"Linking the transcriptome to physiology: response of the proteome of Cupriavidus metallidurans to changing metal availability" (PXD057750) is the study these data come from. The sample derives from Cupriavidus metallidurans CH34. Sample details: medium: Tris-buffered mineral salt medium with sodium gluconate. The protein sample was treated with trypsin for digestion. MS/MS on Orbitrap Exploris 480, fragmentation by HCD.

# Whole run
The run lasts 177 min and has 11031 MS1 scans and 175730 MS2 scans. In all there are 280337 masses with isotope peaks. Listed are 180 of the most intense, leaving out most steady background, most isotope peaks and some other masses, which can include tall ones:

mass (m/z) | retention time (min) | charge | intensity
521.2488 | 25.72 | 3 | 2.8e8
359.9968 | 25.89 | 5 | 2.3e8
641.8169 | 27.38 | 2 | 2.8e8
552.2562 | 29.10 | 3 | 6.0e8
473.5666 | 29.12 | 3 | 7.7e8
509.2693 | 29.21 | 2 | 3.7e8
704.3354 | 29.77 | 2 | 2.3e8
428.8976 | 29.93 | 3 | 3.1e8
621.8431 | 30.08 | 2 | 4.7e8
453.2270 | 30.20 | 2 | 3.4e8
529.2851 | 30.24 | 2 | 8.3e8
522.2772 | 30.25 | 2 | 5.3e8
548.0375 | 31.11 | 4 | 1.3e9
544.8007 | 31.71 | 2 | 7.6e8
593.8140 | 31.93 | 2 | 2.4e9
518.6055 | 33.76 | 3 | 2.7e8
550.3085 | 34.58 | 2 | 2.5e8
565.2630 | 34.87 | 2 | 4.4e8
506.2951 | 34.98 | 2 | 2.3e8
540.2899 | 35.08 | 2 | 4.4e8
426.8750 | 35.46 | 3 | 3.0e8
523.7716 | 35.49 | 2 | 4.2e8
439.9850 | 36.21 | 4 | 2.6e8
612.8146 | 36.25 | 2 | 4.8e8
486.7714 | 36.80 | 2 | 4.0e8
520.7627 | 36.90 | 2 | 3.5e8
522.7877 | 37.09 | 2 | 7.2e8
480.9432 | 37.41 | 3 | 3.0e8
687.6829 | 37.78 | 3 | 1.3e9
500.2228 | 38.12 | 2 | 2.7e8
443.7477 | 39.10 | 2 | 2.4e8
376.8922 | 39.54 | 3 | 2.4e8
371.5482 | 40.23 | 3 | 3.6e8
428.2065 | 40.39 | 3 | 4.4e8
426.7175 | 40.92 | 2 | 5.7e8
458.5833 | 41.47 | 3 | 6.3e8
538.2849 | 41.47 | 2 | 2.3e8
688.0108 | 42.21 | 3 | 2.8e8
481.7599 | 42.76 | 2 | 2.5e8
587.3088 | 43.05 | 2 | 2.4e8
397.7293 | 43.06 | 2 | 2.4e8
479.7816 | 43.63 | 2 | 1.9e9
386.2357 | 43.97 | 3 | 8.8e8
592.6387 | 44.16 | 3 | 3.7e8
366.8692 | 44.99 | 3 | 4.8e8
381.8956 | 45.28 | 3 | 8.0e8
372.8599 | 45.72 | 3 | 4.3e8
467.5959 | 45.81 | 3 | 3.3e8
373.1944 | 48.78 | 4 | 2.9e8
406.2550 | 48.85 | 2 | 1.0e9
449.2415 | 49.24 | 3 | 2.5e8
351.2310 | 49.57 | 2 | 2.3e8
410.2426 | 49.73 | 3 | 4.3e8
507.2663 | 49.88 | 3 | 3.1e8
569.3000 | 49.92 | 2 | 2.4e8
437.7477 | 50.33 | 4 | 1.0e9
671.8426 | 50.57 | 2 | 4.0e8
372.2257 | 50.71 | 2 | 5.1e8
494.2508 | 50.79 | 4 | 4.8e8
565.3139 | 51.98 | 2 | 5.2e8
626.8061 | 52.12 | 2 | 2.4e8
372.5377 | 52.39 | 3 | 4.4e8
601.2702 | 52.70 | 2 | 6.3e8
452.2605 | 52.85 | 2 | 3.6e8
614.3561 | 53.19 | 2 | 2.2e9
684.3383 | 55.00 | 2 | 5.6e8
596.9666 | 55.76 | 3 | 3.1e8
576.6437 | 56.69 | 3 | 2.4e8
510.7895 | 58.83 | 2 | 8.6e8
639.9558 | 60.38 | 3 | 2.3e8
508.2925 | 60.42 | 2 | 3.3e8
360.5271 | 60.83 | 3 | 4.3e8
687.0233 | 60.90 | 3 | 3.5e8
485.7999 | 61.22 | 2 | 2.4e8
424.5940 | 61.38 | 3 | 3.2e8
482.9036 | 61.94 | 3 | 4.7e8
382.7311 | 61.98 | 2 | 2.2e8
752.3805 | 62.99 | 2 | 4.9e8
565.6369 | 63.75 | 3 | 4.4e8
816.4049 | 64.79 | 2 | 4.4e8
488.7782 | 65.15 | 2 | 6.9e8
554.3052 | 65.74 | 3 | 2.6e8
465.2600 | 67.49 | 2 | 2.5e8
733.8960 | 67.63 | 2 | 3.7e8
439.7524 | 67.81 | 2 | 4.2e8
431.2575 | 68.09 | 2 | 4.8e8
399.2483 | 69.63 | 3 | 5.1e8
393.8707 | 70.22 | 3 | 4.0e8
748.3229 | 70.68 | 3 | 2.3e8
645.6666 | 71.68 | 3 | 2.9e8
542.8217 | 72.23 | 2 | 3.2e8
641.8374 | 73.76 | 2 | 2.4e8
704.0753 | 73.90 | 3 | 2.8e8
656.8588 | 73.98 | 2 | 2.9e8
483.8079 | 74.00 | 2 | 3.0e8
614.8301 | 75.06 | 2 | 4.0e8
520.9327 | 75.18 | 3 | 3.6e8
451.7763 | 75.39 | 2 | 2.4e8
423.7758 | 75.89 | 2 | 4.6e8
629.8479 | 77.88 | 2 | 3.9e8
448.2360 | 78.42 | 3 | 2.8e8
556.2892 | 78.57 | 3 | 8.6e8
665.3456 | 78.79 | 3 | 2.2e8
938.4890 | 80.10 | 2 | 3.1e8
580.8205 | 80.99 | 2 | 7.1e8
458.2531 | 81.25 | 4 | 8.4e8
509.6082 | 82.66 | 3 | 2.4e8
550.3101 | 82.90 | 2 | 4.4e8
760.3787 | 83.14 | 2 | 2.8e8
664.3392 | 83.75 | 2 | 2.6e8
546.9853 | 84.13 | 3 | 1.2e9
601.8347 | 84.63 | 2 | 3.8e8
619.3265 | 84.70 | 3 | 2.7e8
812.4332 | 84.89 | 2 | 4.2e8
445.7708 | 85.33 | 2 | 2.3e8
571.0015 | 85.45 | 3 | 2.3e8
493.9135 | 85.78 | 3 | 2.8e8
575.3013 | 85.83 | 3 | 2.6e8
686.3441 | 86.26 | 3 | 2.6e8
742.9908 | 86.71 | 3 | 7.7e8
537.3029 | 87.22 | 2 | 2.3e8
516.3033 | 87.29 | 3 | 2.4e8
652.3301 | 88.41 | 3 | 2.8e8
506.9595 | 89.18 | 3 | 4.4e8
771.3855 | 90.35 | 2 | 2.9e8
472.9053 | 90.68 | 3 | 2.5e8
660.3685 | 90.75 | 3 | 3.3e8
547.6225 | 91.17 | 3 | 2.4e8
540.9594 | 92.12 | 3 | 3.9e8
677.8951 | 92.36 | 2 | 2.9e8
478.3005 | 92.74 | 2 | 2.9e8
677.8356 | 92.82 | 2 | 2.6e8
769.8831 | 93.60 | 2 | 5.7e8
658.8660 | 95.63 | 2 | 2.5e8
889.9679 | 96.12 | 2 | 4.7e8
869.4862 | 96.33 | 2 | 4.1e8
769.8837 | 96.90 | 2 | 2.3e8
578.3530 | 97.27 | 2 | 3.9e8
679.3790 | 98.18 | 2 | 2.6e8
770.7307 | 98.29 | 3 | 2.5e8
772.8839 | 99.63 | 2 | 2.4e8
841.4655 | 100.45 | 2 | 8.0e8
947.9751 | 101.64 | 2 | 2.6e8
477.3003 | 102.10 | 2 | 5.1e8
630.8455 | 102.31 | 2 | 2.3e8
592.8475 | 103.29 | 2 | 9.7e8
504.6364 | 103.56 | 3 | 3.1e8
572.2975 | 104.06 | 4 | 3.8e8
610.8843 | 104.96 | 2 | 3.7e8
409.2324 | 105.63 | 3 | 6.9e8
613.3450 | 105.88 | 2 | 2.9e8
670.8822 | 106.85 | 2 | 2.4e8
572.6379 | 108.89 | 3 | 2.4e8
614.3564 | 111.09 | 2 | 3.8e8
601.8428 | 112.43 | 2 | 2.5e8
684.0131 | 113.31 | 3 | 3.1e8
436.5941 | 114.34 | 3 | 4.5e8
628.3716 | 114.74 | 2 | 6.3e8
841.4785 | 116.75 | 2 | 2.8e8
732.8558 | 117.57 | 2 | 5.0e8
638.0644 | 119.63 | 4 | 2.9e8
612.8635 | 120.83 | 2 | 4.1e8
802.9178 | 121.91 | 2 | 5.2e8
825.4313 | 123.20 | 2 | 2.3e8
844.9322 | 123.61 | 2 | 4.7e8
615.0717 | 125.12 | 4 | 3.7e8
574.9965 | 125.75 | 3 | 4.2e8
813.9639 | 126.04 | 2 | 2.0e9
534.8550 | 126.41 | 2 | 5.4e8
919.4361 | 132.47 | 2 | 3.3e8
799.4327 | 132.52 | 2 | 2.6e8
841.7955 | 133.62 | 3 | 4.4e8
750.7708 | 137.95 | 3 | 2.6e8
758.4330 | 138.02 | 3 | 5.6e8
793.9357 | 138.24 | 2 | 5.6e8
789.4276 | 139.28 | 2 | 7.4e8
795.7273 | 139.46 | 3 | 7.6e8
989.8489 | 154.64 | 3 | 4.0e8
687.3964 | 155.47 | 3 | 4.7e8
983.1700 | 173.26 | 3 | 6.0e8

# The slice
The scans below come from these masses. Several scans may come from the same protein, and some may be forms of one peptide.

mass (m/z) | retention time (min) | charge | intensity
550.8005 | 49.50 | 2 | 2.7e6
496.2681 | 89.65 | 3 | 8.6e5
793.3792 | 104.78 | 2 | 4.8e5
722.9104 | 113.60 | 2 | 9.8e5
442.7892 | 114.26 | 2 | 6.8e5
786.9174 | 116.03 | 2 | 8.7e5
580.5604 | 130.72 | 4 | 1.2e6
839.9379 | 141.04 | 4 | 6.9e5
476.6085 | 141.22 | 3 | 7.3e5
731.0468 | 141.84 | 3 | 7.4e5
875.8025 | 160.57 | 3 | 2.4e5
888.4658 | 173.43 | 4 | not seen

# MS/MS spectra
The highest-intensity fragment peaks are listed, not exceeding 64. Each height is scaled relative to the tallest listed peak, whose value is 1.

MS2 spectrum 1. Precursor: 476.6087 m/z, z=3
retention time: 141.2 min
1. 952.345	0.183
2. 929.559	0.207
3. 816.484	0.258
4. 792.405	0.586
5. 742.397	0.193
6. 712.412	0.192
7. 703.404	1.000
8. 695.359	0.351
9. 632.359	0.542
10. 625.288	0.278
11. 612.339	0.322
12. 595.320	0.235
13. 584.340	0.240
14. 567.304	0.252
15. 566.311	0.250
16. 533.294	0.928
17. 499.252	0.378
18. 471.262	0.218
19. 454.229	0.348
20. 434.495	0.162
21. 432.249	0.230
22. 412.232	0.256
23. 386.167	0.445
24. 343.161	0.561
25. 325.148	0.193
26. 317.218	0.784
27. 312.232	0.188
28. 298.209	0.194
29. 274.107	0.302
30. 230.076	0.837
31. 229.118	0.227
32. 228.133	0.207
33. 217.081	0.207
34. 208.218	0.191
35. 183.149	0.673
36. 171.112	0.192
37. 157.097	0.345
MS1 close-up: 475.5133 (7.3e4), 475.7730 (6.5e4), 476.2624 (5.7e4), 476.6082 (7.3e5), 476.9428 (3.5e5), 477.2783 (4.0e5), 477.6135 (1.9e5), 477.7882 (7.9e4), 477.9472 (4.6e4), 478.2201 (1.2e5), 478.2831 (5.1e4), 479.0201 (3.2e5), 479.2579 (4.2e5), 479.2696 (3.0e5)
Best match: GVNDILIAVTDGLK
How sure: 0.99
Source protein: Mutator family transposase (tnpA, Q1LL29)
Matched peaks: 703.40 (y7), 533.29 (y5), 230.08 (int ND), 317.22 (y3), 343.16 (int NDI), 632.36 (y6), 386.17 (b4), 499.25 (b5), 157.10 (b2), 612.34 (b6), 816.48 (y8), 584.34 (a6), 595.32 (b6-NH3), 432.25 (y4), 229.12 (int DI), 929.56 (y9), 217.08 (int TD), 171.11 (int AV)

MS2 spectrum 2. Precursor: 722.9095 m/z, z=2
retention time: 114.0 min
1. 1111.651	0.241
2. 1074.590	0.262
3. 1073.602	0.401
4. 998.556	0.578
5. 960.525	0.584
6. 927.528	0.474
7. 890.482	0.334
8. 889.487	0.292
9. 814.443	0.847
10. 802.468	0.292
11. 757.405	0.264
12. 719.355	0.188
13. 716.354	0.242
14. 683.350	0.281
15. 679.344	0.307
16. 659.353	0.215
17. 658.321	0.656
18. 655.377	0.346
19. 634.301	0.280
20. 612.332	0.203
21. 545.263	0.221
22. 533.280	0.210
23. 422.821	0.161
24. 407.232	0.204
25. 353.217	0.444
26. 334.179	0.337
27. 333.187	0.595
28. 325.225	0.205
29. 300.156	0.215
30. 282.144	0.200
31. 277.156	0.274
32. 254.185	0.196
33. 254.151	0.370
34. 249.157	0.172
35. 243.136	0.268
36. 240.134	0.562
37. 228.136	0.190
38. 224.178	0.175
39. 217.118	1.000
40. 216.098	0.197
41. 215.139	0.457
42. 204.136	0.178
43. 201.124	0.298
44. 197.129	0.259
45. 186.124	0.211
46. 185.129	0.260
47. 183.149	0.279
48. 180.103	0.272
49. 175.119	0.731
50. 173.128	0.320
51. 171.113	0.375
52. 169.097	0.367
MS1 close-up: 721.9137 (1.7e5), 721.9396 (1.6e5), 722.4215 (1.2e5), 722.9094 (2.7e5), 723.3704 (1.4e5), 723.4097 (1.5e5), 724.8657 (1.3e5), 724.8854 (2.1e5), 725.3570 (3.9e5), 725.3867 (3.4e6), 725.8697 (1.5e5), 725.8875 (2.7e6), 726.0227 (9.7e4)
Best match: AVYLALGVLPDGTR
How sure: 0.99
Source protein: Mutator family transposase (tnpA, Q1LL29)
Matched peaks: 814.44 (y8), 175.12 (y1), 333.19 (y3), 998.56 (y10), 927.53 (y9), 171.11 (b2), 334.18 (b3), 1111.65 (y11), 545.26 (y5)

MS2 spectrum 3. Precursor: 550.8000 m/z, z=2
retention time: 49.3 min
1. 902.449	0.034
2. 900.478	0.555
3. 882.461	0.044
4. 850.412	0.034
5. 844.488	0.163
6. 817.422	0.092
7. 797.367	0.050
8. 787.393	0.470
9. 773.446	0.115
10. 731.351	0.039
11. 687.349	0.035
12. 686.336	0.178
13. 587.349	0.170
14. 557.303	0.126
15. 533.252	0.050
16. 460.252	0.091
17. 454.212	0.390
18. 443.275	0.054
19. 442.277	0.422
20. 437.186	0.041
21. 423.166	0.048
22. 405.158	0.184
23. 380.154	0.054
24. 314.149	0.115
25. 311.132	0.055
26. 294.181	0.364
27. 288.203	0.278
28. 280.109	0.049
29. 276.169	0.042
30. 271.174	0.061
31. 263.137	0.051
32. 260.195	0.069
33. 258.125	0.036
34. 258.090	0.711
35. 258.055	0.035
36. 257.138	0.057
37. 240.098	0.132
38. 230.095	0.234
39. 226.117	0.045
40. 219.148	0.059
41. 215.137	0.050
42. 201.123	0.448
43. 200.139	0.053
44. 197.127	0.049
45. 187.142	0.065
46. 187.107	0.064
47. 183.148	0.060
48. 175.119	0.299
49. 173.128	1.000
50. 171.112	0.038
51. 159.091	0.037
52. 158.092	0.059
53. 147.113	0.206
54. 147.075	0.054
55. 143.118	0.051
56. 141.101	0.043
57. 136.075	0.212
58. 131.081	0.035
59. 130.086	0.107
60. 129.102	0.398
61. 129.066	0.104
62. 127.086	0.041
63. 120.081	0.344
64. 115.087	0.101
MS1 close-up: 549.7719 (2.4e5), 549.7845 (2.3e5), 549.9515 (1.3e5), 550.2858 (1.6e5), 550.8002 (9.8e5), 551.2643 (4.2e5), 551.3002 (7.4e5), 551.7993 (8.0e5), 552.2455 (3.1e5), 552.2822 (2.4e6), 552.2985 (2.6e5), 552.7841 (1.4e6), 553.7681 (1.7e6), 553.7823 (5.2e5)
Best match: TVLTEDGPIR
How sure: 0.99
Source protein: Mutator family transposase (tnpA, Q1LL29)
Matched peaks: 173.13 (a2), 900.48 (y8), 787.39 (y7), 201.12 (b2), 442.28 (y4), 175.12 (y1), 288.20 (y2), 557.30 (y5), 187.14 (int LT-CO), 271.17 (y2-NH3), 158.09 (y1-NH3), 215.14 (int LT), 197.13 (int LT-H2O), 882.46 (y8-H2O)

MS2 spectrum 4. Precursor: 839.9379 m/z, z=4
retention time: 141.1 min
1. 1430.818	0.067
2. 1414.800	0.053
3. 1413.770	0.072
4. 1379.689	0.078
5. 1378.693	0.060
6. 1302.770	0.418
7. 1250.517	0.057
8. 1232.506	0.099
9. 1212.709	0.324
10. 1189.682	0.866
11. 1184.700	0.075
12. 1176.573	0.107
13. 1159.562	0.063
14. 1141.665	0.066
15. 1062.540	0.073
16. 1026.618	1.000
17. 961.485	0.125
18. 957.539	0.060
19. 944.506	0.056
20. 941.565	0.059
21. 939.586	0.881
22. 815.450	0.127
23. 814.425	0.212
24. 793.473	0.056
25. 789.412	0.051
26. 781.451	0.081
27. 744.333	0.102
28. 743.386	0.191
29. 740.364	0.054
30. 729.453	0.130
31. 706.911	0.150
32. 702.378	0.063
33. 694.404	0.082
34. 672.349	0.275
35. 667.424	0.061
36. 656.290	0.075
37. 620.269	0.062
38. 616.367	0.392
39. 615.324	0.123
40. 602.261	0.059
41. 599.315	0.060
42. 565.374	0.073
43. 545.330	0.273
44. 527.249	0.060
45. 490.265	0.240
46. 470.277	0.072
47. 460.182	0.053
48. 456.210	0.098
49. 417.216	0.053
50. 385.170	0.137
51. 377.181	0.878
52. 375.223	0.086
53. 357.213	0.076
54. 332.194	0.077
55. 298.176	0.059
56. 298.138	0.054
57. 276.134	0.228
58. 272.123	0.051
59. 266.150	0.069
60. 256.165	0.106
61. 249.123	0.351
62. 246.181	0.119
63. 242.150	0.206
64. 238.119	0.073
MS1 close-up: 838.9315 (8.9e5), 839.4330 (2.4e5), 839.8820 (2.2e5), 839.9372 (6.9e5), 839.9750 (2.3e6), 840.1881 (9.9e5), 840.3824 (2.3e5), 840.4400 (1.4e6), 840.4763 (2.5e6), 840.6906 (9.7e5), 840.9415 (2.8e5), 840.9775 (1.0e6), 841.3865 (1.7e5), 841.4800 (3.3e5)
Best match: ALAAAIRPIYTAPSAEAAEAELNTFAAGPWGQK
How sure: 0.90
Source protein: Mutator family transposase (tnpA, Q1LL29)
Matched peaks: 1212.71 (b12), 672.35 (y6), 814.43 (y8), 743.39 (y7), 961.49 (y9), 615.32 (y5), 1176.57 (y11), 256.17 (b3), 332.19 (y3), 1062.54 (y10), 1141.67 (b11), 1159.56 (y11-NH3), 667.42 (b7)
Likely interfering peptide: TFQLYSPLIAGIEVK (2+, m/z 839.98): 246.18 (y2), 249.12 (b2), 375.22 (y3), 377.18 (b3), 490.27 (b4), 545.33 (y5), 616.37 (y6), 729.45 (y7), 740.36 (b6), 939.59 (y9), 1026.62 (y10), 1189.68 (y11), 1302.77 (y12), 1430.82 (y13)

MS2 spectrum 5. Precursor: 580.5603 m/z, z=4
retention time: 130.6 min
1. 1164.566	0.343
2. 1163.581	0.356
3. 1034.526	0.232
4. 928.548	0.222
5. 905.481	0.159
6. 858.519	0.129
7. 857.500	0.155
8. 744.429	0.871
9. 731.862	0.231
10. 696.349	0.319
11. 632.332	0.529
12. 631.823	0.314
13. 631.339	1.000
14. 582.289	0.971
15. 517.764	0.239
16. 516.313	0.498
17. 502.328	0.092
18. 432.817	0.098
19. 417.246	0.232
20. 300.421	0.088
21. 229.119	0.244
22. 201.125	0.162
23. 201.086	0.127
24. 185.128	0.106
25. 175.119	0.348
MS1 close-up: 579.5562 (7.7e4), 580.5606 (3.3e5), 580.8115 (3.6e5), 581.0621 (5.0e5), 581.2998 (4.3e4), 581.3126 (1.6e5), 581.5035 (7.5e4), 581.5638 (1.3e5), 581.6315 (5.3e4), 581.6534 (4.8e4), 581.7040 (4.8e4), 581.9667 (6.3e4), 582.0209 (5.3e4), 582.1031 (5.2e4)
Best match: KLAPHAESAEEVEALLDVLER
How sure: 0.99
Source protein: Regulatory protein RecX (recX, Q1LR73)
Matched peaks: 631.34 (y5), 582.29 (b11(2+)), 744.43 (y6), 516.31 (y4), 1163.58 (b11), 175.12 (y1), 696.35 (b13(2+)), 631.82 (b12(2+)), 229.12 (int EV), 517.76 (b10(2+)), 417.25 (y3), 1034.53 (b10), 731.86 (b14(2+)), 928.55 (y8), 201.13 (int EV-CO), 905.48 (b9), 857.50 (y7), 201.09 (int AE), 185.13 (int LA)

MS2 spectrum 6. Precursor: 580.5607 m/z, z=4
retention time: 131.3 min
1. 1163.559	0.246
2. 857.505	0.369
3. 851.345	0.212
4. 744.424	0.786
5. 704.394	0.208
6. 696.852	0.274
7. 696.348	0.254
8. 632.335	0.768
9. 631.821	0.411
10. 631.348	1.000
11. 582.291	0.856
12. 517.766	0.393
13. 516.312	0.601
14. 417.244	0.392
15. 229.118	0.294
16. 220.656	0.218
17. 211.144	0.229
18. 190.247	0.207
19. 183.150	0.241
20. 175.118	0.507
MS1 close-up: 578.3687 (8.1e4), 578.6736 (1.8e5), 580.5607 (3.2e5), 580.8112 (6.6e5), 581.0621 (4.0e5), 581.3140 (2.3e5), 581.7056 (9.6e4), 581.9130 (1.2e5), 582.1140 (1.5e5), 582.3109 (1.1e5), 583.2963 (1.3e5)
The same precursor as scan 5. Shared peaks include scan 5's b11(2+), b12(2+), b13(2+), y1, y3, y4, y6 and y7.
Best match: KLAPHAESAEEVEALLDVLER
How sure: 0.99
Source protein: Regulatory protein RecX (recX, Q1LR73)
Matched peaks: 582.29 (b11(2+)), 744.42 (y6), 516.31 (y4), 175.12 (y1), 631.82 (b12(2+)), 517.77 (b10(2+)), 417.24 (y3), 857.51 (y7), 229.12 (int EV), 696.85 (b13(2+) isotope), 696.35 (b13(2+)), 1163.56 (b11)

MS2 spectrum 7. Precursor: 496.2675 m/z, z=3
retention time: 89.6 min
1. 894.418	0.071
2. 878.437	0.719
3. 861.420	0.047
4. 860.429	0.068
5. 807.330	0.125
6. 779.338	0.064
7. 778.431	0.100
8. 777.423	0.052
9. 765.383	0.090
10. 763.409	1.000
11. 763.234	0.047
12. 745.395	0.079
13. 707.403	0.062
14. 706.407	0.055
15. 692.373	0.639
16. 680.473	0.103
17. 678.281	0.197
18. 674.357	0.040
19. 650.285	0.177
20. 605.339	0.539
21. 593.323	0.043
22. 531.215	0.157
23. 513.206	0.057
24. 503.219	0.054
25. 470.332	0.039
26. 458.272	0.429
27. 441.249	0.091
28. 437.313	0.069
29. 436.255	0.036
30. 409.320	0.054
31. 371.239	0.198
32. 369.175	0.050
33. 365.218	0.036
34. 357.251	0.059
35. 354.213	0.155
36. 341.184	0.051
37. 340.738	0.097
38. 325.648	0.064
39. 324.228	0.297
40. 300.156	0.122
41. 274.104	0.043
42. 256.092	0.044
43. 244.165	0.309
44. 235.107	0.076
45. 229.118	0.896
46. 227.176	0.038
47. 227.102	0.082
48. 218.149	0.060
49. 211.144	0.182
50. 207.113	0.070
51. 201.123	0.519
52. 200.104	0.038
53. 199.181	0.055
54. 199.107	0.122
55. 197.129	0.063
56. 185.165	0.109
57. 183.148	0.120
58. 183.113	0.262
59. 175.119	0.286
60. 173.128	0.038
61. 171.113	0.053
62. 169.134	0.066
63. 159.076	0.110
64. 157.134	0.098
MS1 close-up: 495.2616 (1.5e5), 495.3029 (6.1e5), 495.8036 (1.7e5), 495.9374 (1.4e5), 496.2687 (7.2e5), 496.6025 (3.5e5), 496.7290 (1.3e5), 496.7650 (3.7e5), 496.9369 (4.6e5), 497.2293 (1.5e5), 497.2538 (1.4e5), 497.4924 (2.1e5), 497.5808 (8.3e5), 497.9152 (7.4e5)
Best match: DRDGSFEPLLIPK
How sure: 0.90
Source protein: Mutator family transposase (tnpA, Q1LL29)
Matched peaks: 244.17 (y2), 678.28 (b6), 650.29 (a6), 531.22 (b5), 807.33 (b7), 680.47 (y6), 340.74 (y6(2+)), 357.25 (y3), 513.21 (b5-H2O), 503.22 (a5), 470.33 (y4)

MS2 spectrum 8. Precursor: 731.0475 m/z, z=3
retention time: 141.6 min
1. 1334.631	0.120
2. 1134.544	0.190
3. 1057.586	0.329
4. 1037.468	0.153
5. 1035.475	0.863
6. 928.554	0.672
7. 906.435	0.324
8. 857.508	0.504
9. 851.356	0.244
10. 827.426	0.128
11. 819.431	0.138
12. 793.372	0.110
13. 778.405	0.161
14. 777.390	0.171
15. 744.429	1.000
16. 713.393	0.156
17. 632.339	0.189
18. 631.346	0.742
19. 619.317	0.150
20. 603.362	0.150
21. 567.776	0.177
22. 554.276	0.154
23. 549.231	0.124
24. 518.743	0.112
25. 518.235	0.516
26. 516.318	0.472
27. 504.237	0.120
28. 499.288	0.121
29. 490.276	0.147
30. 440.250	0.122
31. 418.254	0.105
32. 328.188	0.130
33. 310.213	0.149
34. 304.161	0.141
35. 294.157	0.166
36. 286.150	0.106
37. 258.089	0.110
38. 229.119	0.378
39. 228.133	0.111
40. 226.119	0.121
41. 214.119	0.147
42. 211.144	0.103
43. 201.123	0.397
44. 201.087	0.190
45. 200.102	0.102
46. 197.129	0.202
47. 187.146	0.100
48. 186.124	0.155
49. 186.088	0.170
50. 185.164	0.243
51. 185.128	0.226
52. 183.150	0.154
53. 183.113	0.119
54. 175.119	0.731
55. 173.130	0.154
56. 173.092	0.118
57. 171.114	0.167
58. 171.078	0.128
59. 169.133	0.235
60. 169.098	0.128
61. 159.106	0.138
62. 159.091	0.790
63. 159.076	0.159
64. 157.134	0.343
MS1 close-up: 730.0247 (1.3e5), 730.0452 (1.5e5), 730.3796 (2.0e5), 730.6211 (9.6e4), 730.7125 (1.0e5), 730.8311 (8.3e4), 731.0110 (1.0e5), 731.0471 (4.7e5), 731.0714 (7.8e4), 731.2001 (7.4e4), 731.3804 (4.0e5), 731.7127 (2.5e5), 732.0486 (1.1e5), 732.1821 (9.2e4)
Compared with scan 5, this peptide measures about 128.09 Da lighter. The peaks in common include that scan's y1, y4, y5, y6, y7 and y8. Moved by the same mass, divided by the ion's charge: that scan's b9 to 777.39 (b8 here), b10 to 906.44 (b9 here), b11 to 1035.48 (b10 here), b11(2+) to 518.24 (b10(2+) here), b12(2+) to 567.78 (b11(2+) here).
Best match: LAPHAESAEEVEALLDVLER
How sure: 0.99
Source protein: Regulatory protein RecX (recX, Q1LR73)
Matched peaks: 744.43 (y6), 1035.48 (b10), 631.35 (y5), 175.12 (y1), 928.55 (y8), 518.24 (b10(2+)), 857.51 (y7), 516.32 (y4), 201.12 (int EV-CO), 229.12 (int EV), 157.13 (a2), 1057.59 (y9), 906.44 (b9), 185.13 (b2), 201.09 (int AE), 1134.54 (b11), 567.78 (b11(2+)), 777.39 (b8), 778.41 (y14-NH3(2+)), 159.08 (int SA), 619.32 (b6), 490.28 (b5), 304.16 (y2), 328.19 (int LDV), 169.10 (int AP), 499.29 (y4-NH3), 1334.63 (b13), 173.09 (int AE-CO), 286.15 (y2-H2O)

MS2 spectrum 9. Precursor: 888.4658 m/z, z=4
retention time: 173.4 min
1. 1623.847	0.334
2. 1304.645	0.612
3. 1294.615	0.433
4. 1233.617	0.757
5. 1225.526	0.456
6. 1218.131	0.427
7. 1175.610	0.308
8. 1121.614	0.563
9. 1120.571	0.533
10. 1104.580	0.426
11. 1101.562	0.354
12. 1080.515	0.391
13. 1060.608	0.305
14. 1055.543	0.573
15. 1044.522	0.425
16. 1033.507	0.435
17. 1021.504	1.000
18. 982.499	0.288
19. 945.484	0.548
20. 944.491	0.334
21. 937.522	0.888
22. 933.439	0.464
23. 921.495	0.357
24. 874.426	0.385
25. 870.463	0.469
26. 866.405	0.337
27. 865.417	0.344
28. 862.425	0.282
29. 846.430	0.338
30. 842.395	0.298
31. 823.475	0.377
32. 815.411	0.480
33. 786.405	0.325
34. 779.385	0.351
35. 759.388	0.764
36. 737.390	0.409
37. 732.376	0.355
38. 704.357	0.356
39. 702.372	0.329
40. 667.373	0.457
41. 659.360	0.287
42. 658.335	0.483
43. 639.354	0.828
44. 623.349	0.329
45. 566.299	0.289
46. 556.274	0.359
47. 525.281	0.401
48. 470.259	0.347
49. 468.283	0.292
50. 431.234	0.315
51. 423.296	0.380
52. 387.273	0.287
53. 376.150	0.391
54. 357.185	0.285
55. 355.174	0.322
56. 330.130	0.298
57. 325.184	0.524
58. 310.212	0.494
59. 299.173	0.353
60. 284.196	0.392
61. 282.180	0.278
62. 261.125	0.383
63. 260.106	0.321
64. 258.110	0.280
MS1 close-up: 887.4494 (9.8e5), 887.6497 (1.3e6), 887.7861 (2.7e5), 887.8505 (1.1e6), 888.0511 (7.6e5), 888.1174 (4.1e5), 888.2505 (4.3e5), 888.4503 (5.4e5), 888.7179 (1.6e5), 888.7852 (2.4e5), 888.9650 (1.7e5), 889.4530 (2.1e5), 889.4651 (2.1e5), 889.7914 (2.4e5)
Best match: no reliable match
Part of the spectrum fits: AVLMVESEAHQLSEDVM[Oxidation]LGAVVYGHEQMQIAINAIHDLVR (5+, m/z 887.25): 284.20 (b3), 387.27 (y3), 639.35 (y5), 823.48 (y7), 937.52 (y8)

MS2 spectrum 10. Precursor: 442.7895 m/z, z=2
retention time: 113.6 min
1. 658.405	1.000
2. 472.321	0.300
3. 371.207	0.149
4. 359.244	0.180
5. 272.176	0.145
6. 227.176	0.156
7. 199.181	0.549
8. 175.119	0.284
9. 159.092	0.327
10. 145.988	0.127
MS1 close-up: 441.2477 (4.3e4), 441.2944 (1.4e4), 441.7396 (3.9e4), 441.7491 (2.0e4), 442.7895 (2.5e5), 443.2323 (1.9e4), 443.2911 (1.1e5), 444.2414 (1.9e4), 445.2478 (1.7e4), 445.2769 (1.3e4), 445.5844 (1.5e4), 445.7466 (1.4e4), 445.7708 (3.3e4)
Best match: LIWLALR
How sure: 0.80
Source protein: Mutator family transposase (tnpA, Q1LL29), if the peptide is right
Matched peaks: 658.41 (y5), 199.18 (a2), 159.09 (W immonium), 472.32 (y4), 175.12 (y1), 359.24 (y3), 227.18 (b2), 371.21 (int WLA)

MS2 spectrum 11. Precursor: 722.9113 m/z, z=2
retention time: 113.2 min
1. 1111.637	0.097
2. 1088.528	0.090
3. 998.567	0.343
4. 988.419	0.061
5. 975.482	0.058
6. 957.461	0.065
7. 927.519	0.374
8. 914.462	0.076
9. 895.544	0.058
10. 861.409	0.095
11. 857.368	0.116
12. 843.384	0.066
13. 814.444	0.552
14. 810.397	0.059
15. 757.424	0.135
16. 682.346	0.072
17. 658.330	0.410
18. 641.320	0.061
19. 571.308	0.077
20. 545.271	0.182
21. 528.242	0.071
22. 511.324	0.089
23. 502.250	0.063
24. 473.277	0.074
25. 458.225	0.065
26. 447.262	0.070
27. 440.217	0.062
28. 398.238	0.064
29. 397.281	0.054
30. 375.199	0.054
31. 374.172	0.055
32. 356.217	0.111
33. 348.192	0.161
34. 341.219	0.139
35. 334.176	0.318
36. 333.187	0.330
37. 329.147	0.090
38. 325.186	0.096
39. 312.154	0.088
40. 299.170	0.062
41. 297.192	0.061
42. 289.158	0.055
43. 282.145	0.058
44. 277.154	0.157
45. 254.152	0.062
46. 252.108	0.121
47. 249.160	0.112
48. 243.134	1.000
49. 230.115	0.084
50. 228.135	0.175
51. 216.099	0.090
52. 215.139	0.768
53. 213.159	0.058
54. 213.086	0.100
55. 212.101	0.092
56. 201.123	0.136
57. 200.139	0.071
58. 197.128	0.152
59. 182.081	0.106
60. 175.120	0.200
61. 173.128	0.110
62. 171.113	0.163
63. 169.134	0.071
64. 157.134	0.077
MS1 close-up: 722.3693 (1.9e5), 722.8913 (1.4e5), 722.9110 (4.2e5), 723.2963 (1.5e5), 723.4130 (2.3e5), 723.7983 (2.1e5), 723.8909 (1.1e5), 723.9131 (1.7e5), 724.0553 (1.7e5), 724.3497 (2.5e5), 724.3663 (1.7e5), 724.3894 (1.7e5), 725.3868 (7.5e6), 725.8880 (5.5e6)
The same precursor as scan 2. The peaks in common include scan 2's b3, y1, y3, y5, y8, y9, y10 and y11.
Best match: AVYLALGVLPDGTR
How sure: 0.99
Source protein: Mutator family transposase (tnpA, Q1LL29)
Matched peaks: 814.44 (y8), 927.52 (y9), 998.57 (y10), 333.19 (y3), 334.18 (b3), 175.12 (y1), 545.27 (y5), 171.11 (b2), 348.19 (int YLA), 341.22 (int ALGV), 757.42 (y7), 1111.64 (y11), 528.24 (y5-NH3), 447.26 (b4), 641.32 (y6-NH3)

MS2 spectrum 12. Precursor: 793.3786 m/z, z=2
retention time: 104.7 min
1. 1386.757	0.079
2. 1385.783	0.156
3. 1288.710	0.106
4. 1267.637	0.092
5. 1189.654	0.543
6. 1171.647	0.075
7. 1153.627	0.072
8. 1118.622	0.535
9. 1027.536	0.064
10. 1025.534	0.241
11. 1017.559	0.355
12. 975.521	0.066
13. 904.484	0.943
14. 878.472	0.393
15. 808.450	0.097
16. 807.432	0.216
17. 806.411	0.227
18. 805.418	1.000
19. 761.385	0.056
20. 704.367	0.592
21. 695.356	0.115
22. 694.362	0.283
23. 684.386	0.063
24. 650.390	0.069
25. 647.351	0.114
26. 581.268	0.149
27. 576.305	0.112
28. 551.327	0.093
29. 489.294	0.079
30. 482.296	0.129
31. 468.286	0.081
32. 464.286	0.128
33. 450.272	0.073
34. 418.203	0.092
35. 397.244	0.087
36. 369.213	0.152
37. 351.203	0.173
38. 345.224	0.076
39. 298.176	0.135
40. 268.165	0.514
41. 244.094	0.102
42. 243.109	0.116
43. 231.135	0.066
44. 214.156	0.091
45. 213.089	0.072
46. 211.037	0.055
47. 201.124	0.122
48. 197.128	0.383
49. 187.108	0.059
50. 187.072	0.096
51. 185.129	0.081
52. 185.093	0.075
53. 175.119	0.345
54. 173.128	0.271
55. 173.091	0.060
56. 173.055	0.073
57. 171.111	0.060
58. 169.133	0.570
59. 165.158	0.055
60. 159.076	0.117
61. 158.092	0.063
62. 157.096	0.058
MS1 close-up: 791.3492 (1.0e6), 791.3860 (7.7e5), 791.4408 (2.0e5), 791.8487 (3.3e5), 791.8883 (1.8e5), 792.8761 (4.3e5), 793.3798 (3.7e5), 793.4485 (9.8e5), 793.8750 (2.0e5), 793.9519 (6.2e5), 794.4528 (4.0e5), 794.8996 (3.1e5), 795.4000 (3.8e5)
Best match: DAMNQFAILYQDR with an M+1 precursor
How sure: 0.99
Source protein: Mutator family transposase (tnpA, Q1LL29)
Matched peaks: 878.47 (y7), 175.12 (y1), 694.36 (y5), 1025.53 (y8), 807.43 (y6), 581.27 (y4), 159.08 (a2), 187.07 (b2), 418.20 (y3), 1267.64 (y10), 158.09 (y1-NH3)

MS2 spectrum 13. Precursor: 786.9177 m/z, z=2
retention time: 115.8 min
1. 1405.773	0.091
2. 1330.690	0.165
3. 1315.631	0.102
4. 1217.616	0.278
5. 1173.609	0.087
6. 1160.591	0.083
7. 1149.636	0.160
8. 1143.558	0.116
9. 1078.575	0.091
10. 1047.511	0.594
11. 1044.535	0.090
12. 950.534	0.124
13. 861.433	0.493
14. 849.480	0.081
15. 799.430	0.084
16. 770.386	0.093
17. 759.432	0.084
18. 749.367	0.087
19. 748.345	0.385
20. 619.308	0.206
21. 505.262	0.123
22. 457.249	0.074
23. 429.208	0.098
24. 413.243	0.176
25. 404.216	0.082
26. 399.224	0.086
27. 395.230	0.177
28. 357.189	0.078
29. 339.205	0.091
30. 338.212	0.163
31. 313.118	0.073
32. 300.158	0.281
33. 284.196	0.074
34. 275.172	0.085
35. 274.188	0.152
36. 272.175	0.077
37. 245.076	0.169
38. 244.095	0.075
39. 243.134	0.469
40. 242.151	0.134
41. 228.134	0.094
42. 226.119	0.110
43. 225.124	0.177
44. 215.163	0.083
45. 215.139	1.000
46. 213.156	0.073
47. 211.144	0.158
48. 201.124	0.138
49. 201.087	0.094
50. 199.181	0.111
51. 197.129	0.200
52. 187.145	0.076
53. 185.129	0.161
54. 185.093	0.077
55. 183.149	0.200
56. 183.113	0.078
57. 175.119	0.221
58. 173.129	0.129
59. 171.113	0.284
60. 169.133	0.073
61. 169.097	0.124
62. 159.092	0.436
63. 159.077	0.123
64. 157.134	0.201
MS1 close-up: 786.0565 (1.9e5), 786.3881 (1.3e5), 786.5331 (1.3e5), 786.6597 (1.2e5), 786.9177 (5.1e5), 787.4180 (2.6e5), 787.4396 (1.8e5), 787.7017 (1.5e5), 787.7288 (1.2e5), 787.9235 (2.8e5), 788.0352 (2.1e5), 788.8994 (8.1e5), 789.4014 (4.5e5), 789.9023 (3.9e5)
Best match: EILGLWIENTEGAK
How sure: 0.99
Source protein: Mutator family transposase (tnpA, Q1LL29)
Matched peaks: 215.14 (a2), 1047.51 (y9), 861.43 (y8), 243.13 (b2), 159.09 (W immonium), 748.35 (y7), 171.11 (int LG), 1217.62 (y11), 619.31 (y6), 225.12 (b2-H2O), 395.23 (b4-H2O), 413.24 (b4), 1330.69 (y12), 338.21 (b3-H2O), 201.12 (y2-NH3), 505.26 (y5), 1143.56 (y10-NH3), 275.17 (y3), 1160.59 (y10), 404.22 (y4), 244.10 (int EN), 284.20 (int ILG)

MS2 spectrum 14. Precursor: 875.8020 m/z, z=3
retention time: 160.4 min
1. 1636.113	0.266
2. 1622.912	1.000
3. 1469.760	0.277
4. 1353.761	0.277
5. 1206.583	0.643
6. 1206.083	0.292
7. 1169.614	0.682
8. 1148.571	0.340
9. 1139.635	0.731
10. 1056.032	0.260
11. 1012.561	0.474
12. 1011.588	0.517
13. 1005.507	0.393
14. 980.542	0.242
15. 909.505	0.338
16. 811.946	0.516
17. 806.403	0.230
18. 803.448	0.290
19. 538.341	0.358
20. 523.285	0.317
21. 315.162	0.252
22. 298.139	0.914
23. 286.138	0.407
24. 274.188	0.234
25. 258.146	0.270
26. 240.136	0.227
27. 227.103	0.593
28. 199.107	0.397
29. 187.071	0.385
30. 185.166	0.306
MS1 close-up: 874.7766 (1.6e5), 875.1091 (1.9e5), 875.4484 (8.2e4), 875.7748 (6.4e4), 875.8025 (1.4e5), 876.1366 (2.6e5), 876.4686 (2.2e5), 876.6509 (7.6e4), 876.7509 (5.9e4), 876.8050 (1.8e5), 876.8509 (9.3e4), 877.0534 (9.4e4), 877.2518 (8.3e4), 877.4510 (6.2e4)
Best match: GMPEALSAVFPATTLQTC[Carbamidomethyl]IVHLIR
How sure: 0.90
Source protein: Mutator family transposase (tnpA, Q1LL29)
Matched peaks: 1622.91 (y14), 298.14 (int PEA), 1139.64 (y9), 1169.61 (b22(2+)), 1011.59 (y8), 811.95 (y14(2+)), 538.34 (y4), 803.45 (y14-NH3(2+)), 1353.76 (y11), 258.15 (int SAV), 240.14 (int SAV-H2O)

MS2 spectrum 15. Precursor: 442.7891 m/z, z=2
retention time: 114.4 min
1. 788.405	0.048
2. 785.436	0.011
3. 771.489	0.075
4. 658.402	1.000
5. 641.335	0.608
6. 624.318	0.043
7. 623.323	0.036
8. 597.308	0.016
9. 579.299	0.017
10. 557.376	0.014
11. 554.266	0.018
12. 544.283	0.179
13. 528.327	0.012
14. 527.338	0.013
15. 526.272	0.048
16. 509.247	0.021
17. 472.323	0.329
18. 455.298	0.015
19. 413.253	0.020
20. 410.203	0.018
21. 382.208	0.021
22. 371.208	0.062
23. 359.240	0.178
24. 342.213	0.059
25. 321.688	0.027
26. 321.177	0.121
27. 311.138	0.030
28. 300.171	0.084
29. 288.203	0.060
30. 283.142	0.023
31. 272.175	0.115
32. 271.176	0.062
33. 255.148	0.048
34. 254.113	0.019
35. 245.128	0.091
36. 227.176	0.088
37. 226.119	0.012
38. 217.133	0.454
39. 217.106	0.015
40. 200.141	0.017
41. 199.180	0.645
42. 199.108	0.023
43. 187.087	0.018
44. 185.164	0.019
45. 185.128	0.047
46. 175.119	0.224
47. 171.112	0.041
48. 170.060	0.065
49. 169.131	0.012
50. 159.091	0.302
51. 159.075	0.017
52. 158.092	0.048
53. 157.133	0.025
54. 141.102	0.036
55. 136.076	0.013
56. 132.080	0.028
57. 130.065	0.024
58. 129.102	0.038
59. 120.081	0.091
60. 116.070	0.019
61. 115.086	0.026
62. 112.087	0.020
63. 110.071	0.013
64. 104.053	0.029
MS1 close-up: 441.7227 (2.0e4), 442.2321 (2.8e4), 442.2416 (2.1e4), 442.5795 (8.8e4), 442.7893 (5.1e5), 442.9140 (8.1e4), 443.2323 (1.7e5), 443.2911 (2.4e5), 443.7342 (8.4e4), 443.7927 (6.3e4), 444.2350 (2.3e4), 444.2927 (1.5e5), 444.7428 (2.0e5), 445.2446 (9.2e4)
Best match: LIWLALR
How sure: 0.95
Source protein: Mutator family transposase (tnpA, Q1LL29)
Matched peaks: 658.40 (y5), 199.18 (a2), 472.32 (y4), 159.09 (W immonium), 175.12 (y1), 359.24 (y3), 272.18 (int IW-CO), 227.18 (b2), 300.17 (int IW), 771.49 (y6), 371.21 (int WLA), 271.18 (y2-NH3), 288.20 (y2), 342.21 (y3-NH3), 158.09 (y1-NH3), 185.13 (int LA), 157.13 (int LA-CO), 112.09 (R-NH3 immonium), 413.25 (b3), 455.30 (y4-NH3)

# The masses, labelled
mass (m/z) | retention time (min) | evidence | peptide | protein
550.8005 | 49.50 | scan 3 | TVLTEDGPIR | tnpA
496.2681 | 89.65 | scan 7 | DRDGSFEPLLIPK | tnpA
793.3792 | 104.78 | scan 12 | DAMNQFAILYQDR with an M+1 precursor | tnpA
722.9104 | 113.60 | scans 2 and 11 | AVYLALGVLPDGTR | tnpA
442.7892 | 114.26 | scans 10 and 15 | LIWLALR | tnpA
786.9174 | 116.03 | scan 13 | EILGLWIENTEGAK | tnpA
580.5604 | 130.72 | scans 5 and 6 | KLAPHAESAEEVEALLDVLER | recX
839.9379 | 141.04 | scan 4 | ALAAAIRPIYTAPSAEAAEAELNTFAAGPWGQK | tnpA
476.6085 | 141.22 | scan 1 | GVNDILIAVTDGLK | tnpA
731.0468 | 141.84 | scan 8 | LAPHAESAEEVEALLDVLER | recX
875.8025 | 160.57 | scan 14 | GMPEALSAVFPATTLQTC[Carbamidomethyl]IVHLIR | tnpA
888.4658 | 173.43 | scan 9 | unassigned | -

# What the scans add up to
- Scans 1, 2, 3, 4, 7, 11, 12, 13, 14 and 15: 9 peptides of Mutator family transposase (tnpA, Q1LL29). These scans cover residues 80-89, 95-107, 194-221, 234-271, 284-316, 377-383 and 398-410 of its 416 residues. Scan 10 may belong here too.
- Scans 5, 6 and 8: 2 peptides of Regulatory protein RecX (recX, Q1LR73). These scans cover residues 55-75 of its 182 residues.